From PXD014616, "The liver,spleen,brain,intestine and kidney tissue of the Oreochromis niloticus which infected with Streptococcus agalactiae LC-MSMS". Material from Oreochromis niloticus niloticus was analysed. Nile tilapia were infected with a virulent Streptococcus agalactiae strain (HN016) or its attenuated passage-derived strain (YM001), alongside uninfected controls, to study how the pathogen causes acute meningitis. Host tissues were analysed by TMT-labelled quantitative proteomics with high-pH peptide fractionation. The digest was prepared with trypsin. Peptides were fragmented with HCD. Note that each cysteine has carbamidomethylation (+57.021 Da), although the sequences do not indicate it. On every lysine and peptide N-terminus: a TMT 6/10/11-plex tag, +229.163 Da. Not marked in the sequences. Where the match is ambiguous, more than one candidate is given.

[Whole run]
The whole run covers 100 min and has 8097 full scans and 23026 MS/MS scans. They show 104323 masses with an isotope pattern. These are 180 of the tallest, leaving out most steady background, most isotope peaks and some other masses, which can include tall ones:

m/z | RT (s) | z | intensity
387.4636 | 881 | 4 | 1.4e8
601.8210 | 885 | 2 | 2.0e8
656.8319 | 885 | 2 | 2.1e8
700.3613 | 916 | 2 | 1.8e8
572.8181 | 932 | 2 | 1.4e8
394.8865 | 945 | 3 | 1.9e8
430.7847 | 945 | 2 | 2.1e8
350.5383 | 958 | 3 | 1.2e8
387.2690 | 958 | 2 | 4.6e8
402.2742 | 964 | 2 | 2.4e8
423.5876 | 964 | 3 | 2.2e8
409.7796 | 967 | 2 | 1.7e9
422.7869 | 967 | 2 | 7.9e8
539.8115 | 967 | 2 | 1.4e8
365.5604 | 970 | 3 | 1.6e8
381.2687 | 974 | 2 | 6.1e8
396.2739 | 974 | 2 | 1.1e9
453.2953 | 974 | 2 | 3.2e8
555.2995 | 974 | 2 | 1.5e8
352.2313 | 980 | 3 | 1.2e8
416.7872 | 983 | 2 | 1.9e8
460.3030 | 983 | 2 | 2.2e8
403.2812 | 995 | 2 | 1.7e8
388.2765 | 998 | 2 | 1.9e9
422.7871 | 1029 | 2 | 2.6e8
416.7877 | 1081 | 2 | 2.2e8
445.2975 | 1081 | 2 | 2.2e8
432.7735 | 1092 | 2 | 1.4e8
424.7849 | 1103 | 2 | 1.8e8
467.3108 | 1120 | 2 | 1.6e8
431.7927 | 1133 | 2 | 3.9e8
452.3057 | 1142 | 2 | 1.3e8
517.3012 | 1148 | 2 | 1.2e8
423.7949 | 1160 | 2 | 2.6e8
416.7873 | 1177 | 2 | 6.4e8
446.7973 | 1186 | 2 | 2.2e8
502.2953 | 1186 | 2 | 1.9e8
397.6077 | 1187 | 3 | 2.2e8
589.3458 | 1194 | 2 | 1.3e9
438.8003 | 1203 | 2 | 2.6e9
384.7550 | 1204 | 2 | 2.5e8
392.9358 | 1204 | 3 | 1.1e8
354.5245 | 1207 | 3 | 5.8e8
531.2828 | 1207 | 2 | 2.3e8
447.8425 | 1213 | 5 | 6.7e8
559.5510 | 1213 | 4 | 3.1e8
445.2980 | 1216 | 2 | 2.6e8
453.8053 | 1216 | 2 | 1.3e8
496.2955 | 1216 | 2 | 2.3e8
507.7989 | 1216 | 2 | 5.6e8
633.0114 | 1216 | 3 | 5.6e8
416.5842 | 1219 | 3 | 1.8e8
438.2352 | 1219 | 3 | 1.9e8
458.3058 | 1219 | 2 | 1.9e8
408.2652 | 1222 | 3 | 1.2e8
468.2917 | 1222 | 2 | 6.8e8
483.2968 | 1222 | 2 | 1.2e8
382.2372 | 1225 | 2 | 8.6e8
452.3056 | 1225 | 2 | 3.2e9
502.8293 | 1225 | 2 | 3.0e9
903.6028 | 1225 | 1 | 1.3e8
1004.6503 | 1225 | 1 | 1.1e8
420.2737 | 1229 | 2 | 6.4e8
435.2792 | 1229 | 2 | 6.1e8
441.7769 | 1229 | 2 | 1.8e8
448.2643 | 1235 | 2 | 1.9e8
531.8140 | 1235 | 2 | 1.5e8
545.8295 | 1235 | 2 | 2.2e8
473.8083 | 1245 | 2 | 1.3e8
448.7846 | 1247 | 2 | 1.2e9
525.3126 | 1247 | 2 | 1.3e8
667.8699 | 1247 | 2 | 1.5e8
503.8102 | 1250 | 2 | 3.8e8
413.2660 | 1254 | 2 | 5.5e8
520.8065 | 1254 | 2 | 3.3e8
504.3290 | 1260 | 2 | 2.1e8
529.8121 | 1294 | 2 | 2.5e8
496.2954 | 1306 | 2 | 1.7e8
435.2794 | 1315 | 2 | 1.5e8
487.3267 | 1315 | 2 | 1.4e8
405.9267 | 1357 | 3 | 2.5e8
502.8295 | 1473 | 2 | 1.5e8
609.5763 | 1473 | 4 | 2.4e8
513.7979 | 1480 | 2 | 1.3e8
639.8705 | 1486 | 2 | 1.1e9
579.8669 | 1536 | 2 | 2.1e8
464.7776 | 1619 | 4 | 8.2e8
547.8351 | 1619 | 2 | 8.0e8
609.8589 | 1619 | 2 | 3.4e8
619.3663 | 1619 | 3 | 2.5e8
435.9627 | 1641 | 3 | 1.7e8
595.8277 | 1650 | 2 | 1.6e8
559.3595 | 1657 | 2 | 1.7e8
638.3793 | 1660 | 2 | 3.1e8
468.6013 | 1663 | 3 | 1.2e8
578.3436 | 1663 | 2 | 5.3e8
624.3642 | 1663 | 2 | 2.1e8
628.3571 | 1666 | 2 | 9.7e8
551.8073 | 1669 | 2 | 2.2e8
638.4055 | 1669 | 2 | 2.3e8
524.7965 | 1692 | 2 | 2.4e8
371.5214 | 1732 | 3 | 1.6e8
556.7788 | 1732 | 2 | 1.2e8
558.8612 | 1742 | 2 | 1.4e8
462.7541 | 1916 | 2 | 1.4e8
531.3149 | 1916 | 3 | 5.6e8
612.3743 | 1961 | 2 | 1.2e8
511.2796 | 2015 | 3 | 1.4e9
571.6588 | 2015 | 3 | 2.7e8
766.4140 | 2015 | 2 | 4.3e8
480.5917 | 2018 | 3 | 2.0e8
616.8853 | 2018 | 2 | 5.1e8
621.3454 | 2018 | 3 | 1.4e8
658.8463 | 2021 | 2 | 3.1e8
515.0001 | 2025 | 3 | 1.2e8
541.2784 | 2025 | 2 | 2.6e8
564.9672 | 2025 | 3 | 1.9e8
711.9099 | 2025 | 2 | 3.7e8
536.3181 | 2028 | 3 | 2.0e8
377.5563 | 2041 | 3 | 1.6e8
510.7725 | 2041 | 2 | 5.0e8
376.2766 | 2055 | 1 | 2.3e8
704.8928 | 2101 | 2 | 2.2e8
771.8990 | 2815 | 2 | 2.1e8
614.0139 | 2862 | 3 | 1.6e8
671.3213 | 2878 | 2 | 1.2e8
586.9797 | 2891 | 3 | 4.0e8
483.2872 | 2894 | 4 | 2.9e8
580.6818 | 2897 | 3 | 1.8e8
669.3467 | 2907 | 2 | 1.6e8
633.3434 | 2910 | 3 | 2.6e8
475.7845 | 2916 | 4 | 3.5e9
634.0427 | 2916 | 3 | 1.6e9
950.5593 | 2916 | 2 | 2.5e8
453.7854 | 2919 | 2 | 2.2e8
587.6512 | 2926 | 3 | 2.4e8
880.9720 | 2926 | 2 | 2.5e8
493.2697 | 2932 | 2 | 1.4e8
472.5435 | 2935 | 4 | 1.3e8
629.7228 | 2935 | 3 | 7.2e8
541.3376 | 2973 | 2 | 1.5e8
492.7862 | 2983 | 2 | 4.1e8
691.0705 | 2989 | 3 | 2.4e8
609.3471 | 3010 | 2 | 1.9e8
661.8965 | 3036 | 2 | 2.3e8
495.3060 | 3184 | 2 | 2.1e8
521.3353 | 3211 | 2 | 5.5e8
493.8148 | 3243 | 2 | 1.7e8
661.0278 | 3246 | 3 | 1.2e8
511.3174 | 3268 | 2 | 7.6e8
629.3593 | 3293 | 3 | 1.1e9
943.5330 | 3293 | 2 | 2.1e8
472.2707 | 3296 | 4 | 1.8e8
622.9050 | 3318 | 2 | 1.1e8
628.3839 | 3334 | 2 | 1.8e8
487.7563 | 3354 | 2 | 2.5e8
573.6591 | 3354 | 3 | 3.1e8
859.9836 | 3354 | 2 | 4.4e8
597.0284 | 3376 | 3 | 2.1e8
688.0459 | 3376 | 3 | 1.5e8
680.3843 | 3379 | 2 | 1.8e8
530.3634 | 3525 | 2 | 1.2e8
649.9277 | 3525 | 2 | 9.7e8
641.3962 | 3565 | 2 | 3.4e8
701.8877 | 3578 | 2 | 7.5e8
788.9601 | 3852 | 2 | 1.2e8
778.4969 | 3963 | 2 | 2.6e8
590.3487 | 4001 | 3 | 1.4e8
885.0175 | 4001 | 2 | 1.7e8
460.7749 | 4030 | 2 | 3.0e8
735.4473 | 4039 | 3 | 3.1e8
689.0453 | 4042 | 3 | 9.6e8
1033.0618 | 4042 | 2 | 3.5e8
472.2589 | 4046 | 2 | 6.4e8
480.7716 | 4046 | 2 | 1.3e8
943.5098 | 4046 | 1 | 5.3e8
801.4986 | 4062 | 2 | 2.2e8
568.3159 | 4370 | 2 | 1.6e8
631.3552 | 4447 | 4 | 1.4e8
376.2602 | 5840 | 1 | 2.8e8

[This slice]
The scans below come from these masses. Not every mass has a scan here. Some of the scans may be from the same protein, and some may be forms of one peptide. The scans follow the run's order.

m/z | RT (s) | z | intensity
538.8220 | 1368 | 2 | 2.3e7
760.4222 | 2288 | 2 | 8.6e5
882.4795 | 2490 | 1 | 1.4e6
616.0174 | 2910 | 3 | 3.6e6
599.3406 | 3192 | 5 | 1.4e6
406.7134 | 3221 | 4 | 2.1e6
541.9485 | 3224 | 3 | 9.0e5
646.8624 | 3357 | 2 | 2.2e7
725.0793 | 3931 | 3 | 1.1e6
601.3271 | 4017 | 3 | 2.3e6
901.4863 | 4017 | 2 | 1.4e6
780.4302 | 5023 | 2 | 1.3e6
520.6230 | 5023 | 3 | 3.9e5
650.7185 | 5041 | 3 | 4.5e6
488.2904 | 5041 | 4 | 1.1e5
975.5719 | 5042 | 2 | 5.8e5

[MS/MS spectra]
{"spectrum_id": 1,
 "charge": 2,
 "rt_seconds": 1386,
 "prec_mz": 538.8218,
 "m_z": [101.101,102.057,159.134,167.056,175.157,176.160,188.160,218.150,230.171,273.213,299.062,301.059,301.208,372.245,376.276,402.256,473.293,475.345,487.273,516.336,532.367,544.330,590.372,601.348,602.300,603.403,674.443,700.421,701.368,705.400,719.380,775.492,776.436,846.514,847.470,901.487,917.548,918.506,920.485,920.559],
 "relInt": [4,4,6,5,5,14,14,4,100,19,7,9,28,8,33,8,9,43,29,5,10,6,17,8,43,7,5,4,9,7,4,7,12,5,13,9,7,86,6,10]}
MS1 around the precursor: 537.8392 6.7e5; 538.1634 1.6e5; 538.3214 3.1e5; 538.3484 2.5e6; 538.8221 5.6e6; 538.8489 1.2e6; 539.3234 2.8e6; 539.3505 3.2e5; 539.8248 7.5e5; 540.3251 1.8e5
Matches: no reliable match

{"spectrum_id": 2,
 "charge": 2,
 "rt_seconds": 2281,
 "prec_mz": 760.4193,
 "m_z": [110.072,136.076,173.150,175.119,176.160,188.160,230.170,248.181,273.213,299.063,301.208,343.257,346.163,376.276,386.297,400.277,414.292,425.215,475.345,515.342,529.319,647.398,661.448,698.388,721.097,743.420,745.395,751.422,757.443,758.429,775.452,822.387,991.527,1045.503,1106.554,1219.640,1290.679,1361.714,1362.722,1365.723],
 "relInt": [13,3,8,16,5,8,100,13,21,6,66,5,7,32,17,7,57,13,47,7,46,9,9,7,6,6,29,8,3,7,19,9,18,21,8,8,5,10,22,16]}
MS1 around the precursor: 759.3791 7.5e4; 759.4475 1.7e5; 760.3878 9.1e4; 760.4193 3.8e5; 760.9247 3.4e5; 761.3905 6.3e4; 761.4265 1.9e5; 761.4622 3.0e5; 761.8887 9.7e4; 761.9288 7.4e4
Matches: no confident match

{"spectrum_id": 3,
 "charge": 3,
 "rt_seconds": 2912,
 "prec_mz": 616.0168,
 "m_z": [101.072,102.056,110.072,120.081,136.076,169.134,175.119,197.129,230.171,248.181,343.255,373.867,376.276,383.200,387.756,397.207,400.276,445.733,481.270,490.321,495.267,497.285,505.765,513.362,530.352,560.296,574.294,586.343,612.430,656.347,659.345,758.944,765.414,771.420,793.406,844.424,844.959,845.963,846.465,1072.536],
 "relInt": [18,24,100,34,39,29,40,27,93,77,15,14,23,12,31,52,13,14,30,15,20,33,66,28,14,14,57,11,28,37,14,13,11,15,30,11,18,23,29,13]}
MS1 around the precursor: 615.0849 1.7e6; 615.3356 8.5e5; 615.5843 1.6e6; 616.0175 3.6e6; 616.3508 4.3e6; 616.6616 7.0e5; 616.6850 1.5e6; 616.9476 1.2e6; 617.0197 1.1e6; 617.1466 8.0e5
Matches:
1) IENEELDEIKR	0.90
From: Interferon-induced very large GTPase 1 (LOC102080457, A0A669D6Q5)
Peaks accounted for:
175.12	y1+
387.76	y4++
343.26	b1+
586.34	b3+
844.42	b5+
1072.54	b7+
102.06	Imm-E
230.17	intact tag

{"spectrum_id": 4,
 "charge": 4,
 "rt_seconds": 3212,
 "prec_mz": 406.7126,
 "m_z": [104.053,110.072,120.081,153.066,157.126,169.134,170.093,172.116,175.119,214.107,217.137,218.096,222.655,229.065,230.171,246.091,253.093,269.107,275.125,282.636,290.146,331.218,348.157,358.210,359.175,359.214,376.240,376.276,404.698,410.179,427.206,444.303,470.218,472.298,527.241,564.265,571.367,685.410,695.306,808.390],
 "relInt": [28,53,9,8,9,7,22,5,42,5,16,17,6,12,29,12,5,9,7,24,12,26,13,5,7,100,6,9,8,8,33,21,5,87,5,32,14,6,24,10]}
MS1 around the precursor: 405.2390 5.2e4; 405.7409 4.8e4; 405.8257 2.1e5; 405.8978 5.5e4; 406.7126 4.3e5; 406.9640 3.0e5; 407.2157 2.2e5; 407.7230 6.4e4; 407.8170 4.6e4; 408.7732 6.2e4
Matches:
1) EIVNMLMHHDR	0.99
From: Alpha-1,4 glucan phosphorylase (PYGM, I3JBN0)
Peaks accounted for:
175.12	y1+
290.15	y2+
427.21	y3+
214.11	y3++
564.27	y4+
282.64	y4++
695.31	y5+
348.16	y5++
808.39	y6+
404.70	y6++
470.22	y7++
527.24	y8++
359.21	b1+
472.30	b2+
571.37	b3+
685.41	b4+
410.18	y3-NH3+
331.22	a1+
444.30	a2+
218.10	internal NM-CO
246.09	internal NM
253.09	internal HD
269.11	internal MH
275.13	internal HH
359.18	internal NML
104.05	Imm-M
110.07	Imm-H
230.17	intact tag

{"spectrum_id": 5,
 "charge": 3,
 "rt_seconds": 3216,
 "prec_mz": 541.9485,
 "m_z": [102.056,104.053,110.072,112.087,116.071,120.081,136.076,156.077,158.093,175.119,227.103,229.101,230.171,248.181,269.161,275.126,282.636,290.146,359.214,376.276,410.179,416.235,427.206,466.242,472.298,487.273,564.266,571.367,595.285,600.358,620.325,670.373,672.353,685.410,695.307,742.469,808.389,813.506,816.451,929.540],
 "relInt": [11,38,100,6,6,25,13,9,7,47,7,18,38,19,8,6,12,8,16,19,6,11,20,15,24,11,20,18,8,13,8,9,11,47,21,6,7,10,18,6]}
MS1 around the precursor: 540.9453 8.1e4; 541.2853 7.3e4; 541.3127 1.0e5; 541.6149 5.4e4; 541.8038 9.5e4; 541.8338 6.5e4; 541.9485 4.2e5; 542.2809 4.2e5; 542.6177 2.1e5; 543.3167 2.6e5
Same neutral mass as scan 4, in a different charge state and at about the same time. The peaks in common include scan 4's b4+, y1+, y2+, y3+, y4+, y4++, y5+ and y6+.
Matches:
1) EIVNMLMHHDR	0.99
From: Alpha-1,4 glucan phosphorylase (PYGM, I3JBN0)
Peaks accounted for:
175.12	y1+
290.15	y2+
427.21	y3+
564.27	y4+
282.64	y4++
695.31	y5+
808.39	y6+
359.21	b1+
472.30	b2+
571.37	b3+
685.41	b4+
816.45	b5+
929.54	b6+
158.09	y1-NH3+
410.18	y3-NH3+
275.13	internal HH
102.06	Imm-E
104.05	Imm-M
110.07	Imm-H
112.09	Imm-R-NH3
230.17	intact tag

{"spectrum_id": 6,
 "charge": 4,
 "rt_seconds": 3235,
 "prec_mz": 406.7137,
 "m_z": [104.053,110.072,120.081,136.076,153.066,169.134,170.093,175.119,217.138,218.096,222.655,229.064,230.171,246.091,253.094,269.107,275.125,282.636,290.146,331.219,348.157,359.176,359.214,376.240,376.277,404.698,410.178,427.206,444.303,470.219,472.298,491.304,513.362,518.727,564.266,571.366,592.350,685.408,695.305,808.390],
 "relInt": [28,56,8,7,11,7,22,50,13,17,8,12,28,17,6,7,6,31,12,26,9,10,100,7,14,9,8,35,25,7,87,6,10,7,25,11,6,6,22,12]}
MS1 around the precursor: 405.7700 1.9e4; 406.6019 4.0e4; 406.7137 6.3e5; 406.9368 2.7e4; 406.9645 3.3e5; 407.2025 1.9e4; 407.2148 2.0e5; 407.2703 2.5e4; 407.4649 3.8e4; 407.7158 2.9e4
The same neutral mass as scan 5, in a different charge state and at about the same time. The peaks in common include that scan's b4+, y1+, y2+, y3+, y4+, y4++, y5+ and y6+.
Matches:
1) EIVNMLMHHDR	0.99
From: Alpha-1,4 glucan phosphorylase (PYGM, I3JBN0)
Peaks accounted for:
175.12	y1+
290.15	y2+
427.21	y3+
564.27	y4+
282.64	y4++
695.31	y5+
348.16	y5++
808.39	y6+
404.70	y6++
470.22	y7++
359.21	b1+
472.30	b2+
571.37	b3+
685.41	b4+
410.18	y3-NH3+
518.73	y8-NH3++
331.22	a1+
444.30	a2+
218.10	internal NM-CO
246.09	internal NM
253.09	internal HD
269.11	internal MH
275.13	internal HH
359.18	internal NML
104.05	Imm-M
110.07	Imm-H
230.17	intact tag

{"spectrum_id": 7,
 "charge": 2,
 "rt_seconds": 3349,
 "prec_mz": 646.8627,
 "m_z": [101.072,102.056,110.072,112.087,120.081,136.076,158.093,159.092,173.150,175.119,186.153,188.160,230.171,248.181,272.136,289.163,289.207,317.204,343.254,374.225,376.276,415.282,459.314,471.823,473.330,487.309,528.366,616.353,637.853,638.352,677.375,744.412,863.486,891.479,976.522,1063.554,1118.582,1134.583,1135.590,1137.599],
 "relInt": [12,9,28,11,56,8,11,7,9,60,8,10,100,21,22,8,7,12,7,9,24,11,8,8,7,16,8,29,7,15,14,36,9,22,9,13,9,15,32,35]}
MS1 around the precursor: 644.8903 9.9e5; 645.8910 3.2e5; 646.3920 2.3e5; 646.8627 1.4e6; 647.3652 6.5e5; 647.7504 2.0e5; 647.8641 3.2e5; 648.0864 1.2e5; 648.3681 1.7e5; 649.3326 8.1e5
Matches:
1) SGLEQFINR	0.99
From: Sorting nexin 12 (SNX12, A0A669EYQ6)
Peaks accounted for:
175.12	y1+
289.16	y2+
677.38	y5+
976.52	y8+
317.20	b1+
374.23	b2+
487.31	b3+
616.35	b4+
744.41	b5+
891.48	b6+
158.09	y1-NH3+
272.14	y2-NH3+
289.21	a1+
459.31	a3+
863.49	a6+
637.85	precursor-H2O++
638.35	precursor-NH3++
101.07	Imm-Q
102.06	Imm-E
112.09	Imm-R-NH3
120.08	Imm-F
230.17	intact tag

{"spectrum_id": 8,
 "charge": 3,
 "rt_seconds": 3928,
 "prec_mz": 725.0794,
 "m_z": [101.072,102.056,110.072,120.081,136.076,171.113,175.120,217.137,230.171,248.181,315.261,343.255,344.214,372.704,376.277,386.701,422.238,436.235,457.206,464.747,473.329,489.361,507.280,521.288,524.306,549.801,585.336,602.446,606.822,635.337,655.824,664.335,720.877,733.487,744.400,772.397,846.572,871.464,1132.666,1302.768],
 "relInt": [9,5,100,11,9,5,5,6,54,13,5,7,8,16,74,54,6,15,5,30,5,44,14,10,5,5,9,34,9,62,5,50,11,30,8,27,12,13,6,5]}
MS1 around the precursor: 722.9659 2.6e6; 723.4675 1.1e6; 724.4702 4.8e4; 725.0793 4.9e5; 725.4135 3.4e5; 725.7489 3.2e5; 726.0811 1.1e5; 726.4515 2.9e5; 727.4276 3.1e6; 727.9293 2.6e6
Matches:
1) NYQHVGLGNDIMLIK	0.99
From: Anionic trypsin-2 (LOC100695763, I3JAJ0)
Peaks accounted for:
376.28	y1+
489.36	y2+
602.45	y3+
733.49	y4+
846.57	y5+
1132.67	y8+
1302.77	y10+
344.21	b1+
507.28	b2+
635.34	b3+
772.40	b4+
386.70	b4++
871.46	b5+
436.24	b5++
464.75	b6++
521.29	b7++
549.80	b8++
606.82	b9++
664.34	b10++
720.88	b11++
655.82	b10-NH3++
744.40	a4+
171.11	internal GL
101.07	Imm-Q
110.07	Imm-H
136.08	Imm-Y
230.17	intact tag

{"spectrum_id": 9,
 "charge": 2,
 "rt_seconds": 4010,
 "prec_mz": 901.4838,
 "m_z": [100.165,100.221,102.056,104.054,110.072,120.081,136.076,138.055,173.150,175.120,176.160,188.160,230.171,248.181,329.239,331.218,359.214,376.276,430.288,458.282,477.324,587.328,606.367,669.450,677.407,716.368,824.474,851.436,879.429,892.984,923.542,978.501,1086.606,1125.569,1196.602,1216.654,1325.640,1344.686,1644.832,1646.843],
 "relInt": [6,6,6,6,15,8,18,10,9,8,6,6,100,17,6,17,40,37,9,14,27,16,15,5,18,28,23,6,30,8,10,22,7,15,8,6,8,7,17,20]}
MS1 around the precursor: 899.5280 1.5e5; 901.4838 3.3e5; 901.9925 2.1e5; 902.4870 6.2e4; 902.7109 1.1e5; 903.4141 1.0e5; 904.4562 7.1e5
Matches:
1) EVEEYVFAETK	0.99
From: Apoptosis inhibitor 5 (API5, I3KES5)
Peaks accounted for:
376.28	y1+
477.32	y2+
606.37	y3+
677.41	y4+
824.47	y5+
923.54	y6+
1086.61	y7+
1344.69	y9+
359.21	b1+
458.28	b2+
587.33	b3+
716.37	b4+
879.43	b5+
978.50	b6+
1125.57	b7+
1196.60	b8+
1325.64	b9+
331.22	a1+
430.29	a2+
851.44	a5+
102.06	Imm-E
120.08	Imm-F
136.08	Imm-Y
230.17	intact tag

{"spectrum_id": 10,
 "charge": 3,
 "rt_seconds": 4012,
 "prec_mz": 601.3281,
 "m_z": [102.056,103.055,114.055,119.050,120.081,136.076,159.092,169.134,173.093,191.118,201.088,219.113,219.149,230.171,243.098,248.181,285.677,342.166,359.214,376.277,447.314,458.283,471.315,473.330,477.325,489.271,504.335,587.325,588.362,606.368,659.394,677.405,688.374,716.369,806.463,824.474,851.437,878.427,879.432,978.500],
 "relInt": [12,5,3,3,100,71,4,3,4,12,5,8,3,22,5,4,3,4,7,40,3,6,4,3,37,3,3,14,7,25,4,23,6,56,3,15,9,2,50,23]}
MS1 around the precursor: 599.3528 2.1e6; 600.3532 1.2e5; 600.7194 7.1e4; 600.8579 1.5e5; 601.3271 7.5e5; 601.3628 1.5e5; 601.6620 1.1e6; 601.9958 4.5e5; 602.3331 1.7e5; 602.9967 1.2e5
The same neutral mass as scan 9, in a different charge state and at about the same time. Shared peaks include scan 9's b4+, b5+, b6+, y1+, y2+, y3+, y4+ and y5+.
Matches:
1) EVEEYVFAETK	0.99
From: Apoptosis inhibitor 5 (API5, I3KES5)
Peaks accounted for:
376.28	y1+
477.33	y2+
606.37	y3+
677.41	y4+
824.47	y5+
359.21	b1+
458.28	b2+
587.33	b3+
716.37	b4+
879.43	b5+
978.50	b6+
588.36	y3-H2O+
659.39	y4-H2O+
806.46	y5-H2O+
688.37	a4+
851.44	a5+
173.09	internal AE-CO
191.12	internal FA-CO
201.09	internal AE
219.11	internal FA
102.06	Imm-E
120.08	Imm-F
136.08	Imm-Y
230.17	intact tag

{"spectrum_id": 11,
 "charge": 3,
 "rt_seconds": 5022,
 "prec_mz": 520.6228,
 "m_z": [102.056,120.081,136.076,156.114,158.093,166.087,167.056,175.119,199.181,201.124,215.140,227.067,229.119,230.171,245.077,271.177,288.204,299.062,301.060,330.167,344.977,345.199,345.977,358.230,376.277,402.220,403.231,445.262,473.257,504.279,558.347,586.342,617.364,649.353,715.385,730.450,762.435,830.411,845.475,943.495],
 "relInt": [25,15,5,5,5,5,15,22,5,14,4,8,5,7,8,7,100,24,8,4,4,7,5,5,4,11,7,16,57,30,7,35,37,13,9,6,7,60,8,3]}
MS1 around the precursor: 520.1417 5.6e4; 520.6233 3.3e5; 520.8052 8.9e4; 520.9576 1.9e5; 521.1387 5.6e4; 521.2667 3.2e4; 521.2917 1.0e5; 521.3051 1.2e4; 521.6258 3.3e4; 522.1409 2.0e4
Matches:
1) DGAIEDIITDLR	0.99
From: Formin like 2 (FMNL2, A0A669C9K9)
Peaks accounted for:
175.12	y1+
288.20	y2+
403.23	y3+
504.28	y4+
617.36	y5+
730.45	y6+
845.48	y7+
345.20	b1+
402.22	b2+
473.26	b3+
586.34	b4+
715.39	b5+
830.41	b6+
943.50	b7+
158.09	y1-NH3+
271.18	y2-NH3+
445.26	a3+
558.35	a4+
201.12	internal DI-CO
215.14	internal IT
227.07	internal ED-H2O
229.12	internal DI
245.08	internal ED
330.17	internal ITD
102.06	Imm-E
230.17	intact tag

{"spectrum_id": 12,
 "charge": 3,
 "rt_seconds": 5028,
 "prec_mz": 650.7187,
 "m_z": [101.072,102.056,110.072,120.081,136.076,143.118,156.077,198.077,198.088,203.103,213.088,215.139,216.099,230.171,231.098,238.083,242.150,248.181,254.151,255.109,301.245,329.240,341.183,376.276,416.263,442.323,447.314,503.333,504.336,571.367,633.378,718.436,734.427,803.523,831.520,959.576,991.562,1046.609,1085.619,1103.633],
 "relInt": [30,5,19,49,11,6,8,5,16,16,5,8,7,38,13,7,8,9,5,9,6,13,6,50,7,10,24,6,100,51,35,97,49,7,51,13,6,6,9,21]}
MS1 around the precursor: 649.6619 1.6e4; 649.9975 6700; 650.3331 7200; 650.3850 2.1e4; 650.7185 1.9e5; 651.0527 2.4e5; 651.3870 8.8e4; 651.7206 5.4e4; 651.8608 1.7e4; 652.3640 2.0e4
Matches:
1) VLEFIQSGITEGAK	0.99
From: Retinal dehydrogenase 2 (S4UVT2)
Peaks accounted for:
376.28	y1+
447.31	y2+
504.34	y3+
633.38	y4+
734.43	y5+
991.56	y8+
329.24	b1+
442.32	b2+
571.37	b3+
718.44	b4+
831.52	b5+
959.58	b6+
1046.61	b7+
1103.63	b8+
1085.62	b8-H2O+
301.25	a1+
803.52	a5+
198.09	internal QS-H2O
203.10	internal TE-CO
213.09	internal TE-H2O
215.14	internal IT
216.10	internal QS
231.10	internal TE
242.15	internal IQ
101.07	Imm-Q
102.06	Imm-E
120.08	Imm-F
230.17	intact tag

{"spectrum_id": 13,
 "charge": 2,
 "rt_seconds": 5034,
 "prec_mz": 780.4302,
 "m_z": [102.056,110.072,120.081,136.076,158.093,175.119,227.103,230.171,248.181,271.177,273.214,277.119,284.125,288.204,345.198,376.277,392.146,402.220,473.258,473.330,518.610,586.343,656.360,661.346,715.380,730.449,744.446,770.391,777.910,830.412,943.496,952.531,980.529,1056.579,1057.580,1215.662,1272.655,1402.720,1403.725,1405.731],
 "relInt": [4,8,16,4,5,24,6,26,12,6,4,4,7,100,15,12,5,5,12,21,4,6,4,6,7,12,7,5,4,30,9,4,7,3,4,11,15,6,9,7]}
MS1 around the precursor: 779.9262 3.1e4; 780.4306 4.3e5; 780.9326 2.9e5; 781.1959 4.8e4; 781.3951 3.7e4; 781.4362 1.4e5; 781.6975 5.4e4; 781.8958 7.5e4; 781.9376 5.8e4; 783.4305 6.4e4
Same neutral mass as scan 11, at another charge and at about the same time. Shared peaks include that scan's b3+, b4+, b5+, b6+, b7+, y1+, y2+ and y6+.
Matches:
1) DGAIEDIITDLR	0.99
From: Formin like 2 (FMNL2, A0A669C9K9)
Peaks accounted for:
175.12	y1+
288.20	y2+
730.45	y6+
1215.66	y11+
345.20	b1+
402.22	b2+
473.26	b3+
586.34	b4+
715.38	b5+
830.41	b6+
943.50	b7+
1056.58	b8+
1272.66	b10+
158.09	y1-NH3+
271.18	y2-NH3+
102.06	Imm-E
230.17	intact tag
1057.58	b8+ isotope

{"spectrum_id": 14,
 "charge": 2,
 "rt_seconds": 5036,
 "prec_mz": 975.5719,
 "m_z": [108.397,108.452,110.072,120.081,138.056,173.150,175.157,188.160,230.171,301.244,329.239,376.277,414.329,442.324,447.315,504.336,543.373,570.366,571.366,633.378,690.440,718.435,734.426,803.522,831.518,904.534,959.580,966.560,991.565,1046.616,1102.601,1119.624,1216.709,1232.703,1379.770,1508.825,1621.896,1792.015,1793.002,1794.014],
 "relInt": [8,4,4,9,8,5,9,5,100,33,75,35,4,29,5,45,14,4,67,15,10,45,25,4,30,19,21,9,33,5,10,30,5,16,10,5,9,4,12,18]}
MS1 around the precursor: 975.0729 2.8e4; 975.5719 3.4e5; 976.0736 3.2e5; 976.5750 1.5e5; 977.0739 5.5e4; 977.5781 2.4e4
The same neutral mass as scan 12, at another charge and at about the same time. The peaks in common include scan 12's b6+, b7+, y1+, y2+, y3+, y4+, y5+ and y8+.
Matches:
1) VLEFIQSGITEGAK	0.99
From: Retinal dehydrogenase 2 (S4UVT2)
Peaks accounted for:
376.28	y1+
447.32	y2+
504.34	y3+
633.38	y4+
734.43	y5+
904.53	y7+
991.57	y8+
1119.62	y9+
1232.70	y10+
1379.77	y11+
1508.83	y12+
1621.90	y13+
329.24	b1+
442.32	b2+
571.37	b3+
718.44	b4+
831.52	b5+
959.58	b6+
1046.62	b7+
1216.71	b9+
1102.60	y9-NH3+
301.24	a1+
414.33	a2+
543.37	a3+
690.44	a4+
803.52	a5+
966.56	precursor-H2O++
120.08	Imm-F
230.17	intact tag

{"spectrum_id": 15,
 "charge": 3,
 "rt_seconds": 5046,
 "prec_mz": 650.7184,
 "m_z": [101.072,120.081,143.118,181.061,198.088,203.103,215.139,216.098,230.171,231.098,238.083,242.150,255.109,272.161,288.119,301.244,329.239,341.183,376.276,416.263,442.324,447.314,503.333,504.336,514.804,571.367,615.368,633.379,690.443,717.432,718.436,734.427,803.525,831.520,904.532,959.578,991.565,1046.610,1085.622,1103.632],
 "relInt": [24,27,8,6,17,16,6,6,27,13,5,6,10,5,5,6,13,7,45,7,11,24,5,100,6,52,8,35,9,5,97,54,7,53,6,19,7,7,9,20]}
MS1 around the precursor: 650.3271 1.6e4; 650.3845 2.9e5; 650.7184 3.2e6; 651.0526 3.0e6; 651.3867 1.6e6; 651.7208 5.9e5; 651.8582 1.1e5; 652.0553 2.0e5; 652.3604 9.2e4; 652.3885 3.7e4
The same precursor as scan 12 and at about the same time. Recurring here: that scan's b7+, b8+, y1+, y2+, y3+, y4+, y5+ and y8+.
Matches:
1) VLEFIQSGITEGAK	0.99
From: Retinal dehydrogenase 2 (S4UVT2)
Peaks accounted for:
376.28	y1+
447.31	y2+
504.34	y3+
633.38	y4+
734.43	y5+
904.53	y7+
991.57	y8+
329.24	b1+
442.32	b2+
571.37	b3+
718.44	b4+
831.52	b5+
959.58	b6+
1046.61	b7+
1103.63	b8+
615.37	y4-H2O+
1085.62	b8-H2O+
301.24	a1+
690.44	a4+
803.53	a5+
198.09	internal QS-H2O
203.10	internal TE-CO
215.14	internal IT
216.10	internal QS
231.10	internal TE
242.15	internal IQ
272.16	internal GIT
288.12	internal TEG
101.07	Imm-Q
120.08	Imm-F
230.17	intact tag

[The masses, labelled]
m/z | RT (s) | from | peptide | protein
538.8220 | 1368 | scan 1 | unknown | -
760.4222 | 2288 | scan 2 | unknown | -
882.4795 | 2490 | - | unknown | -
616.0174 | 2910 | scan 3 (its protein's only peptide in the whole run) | IENEELDEIKR | Interferon-induced very large GTPase 1 (A0A669D6Q5) (rests on one peptide)
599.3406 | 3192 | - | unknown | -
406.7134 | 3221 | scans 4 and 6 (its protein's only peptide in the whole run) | EIVNMLMHHDR | PYGM (rests on one peptide)
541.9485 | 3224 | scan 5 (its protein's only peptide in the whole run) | EIVNMLMHHDR | PYGM (rests on one peptide)
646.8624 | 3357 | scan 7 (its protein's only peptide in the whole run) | SGLEQFINR | SNX12 (rests on one peptide)
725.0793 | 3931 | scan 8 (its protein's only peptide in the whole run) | NYQHVGLGNDIMLIK | Anionic trypsin-2 (I3JAJ0) (rests on one peptide)
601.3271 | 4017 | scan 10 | EVEEYVFAETK | API5
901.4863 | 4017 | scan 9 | EVEEYVFAETK | API5
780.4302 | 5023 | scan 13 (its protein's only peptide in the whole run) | DGAIEDIITDLR | FMNL2 (rests on one peptide)
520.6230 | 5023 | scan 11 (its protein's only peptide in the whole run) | DGAIEDIITDLR | FMNL2 (rests on one peptide)
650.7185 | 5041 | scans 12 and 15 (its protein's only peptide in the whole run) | VLEFIQSGITEGAK | Retinal dehydrogenase 2 (S4UVT2) (rests on one peptide)
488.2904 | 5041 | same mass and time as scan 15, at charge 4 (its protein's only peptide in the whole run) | VLEFIQSGITEGAK | Retinal dehydrogenase 2 (S4UVT2) (rests on one peptide)
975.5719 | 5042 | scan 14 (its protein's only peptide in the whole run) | VLEFIQSGITEGAK | Retinal dehydrogenase 2 (S4UVT2) (rests on one peptide)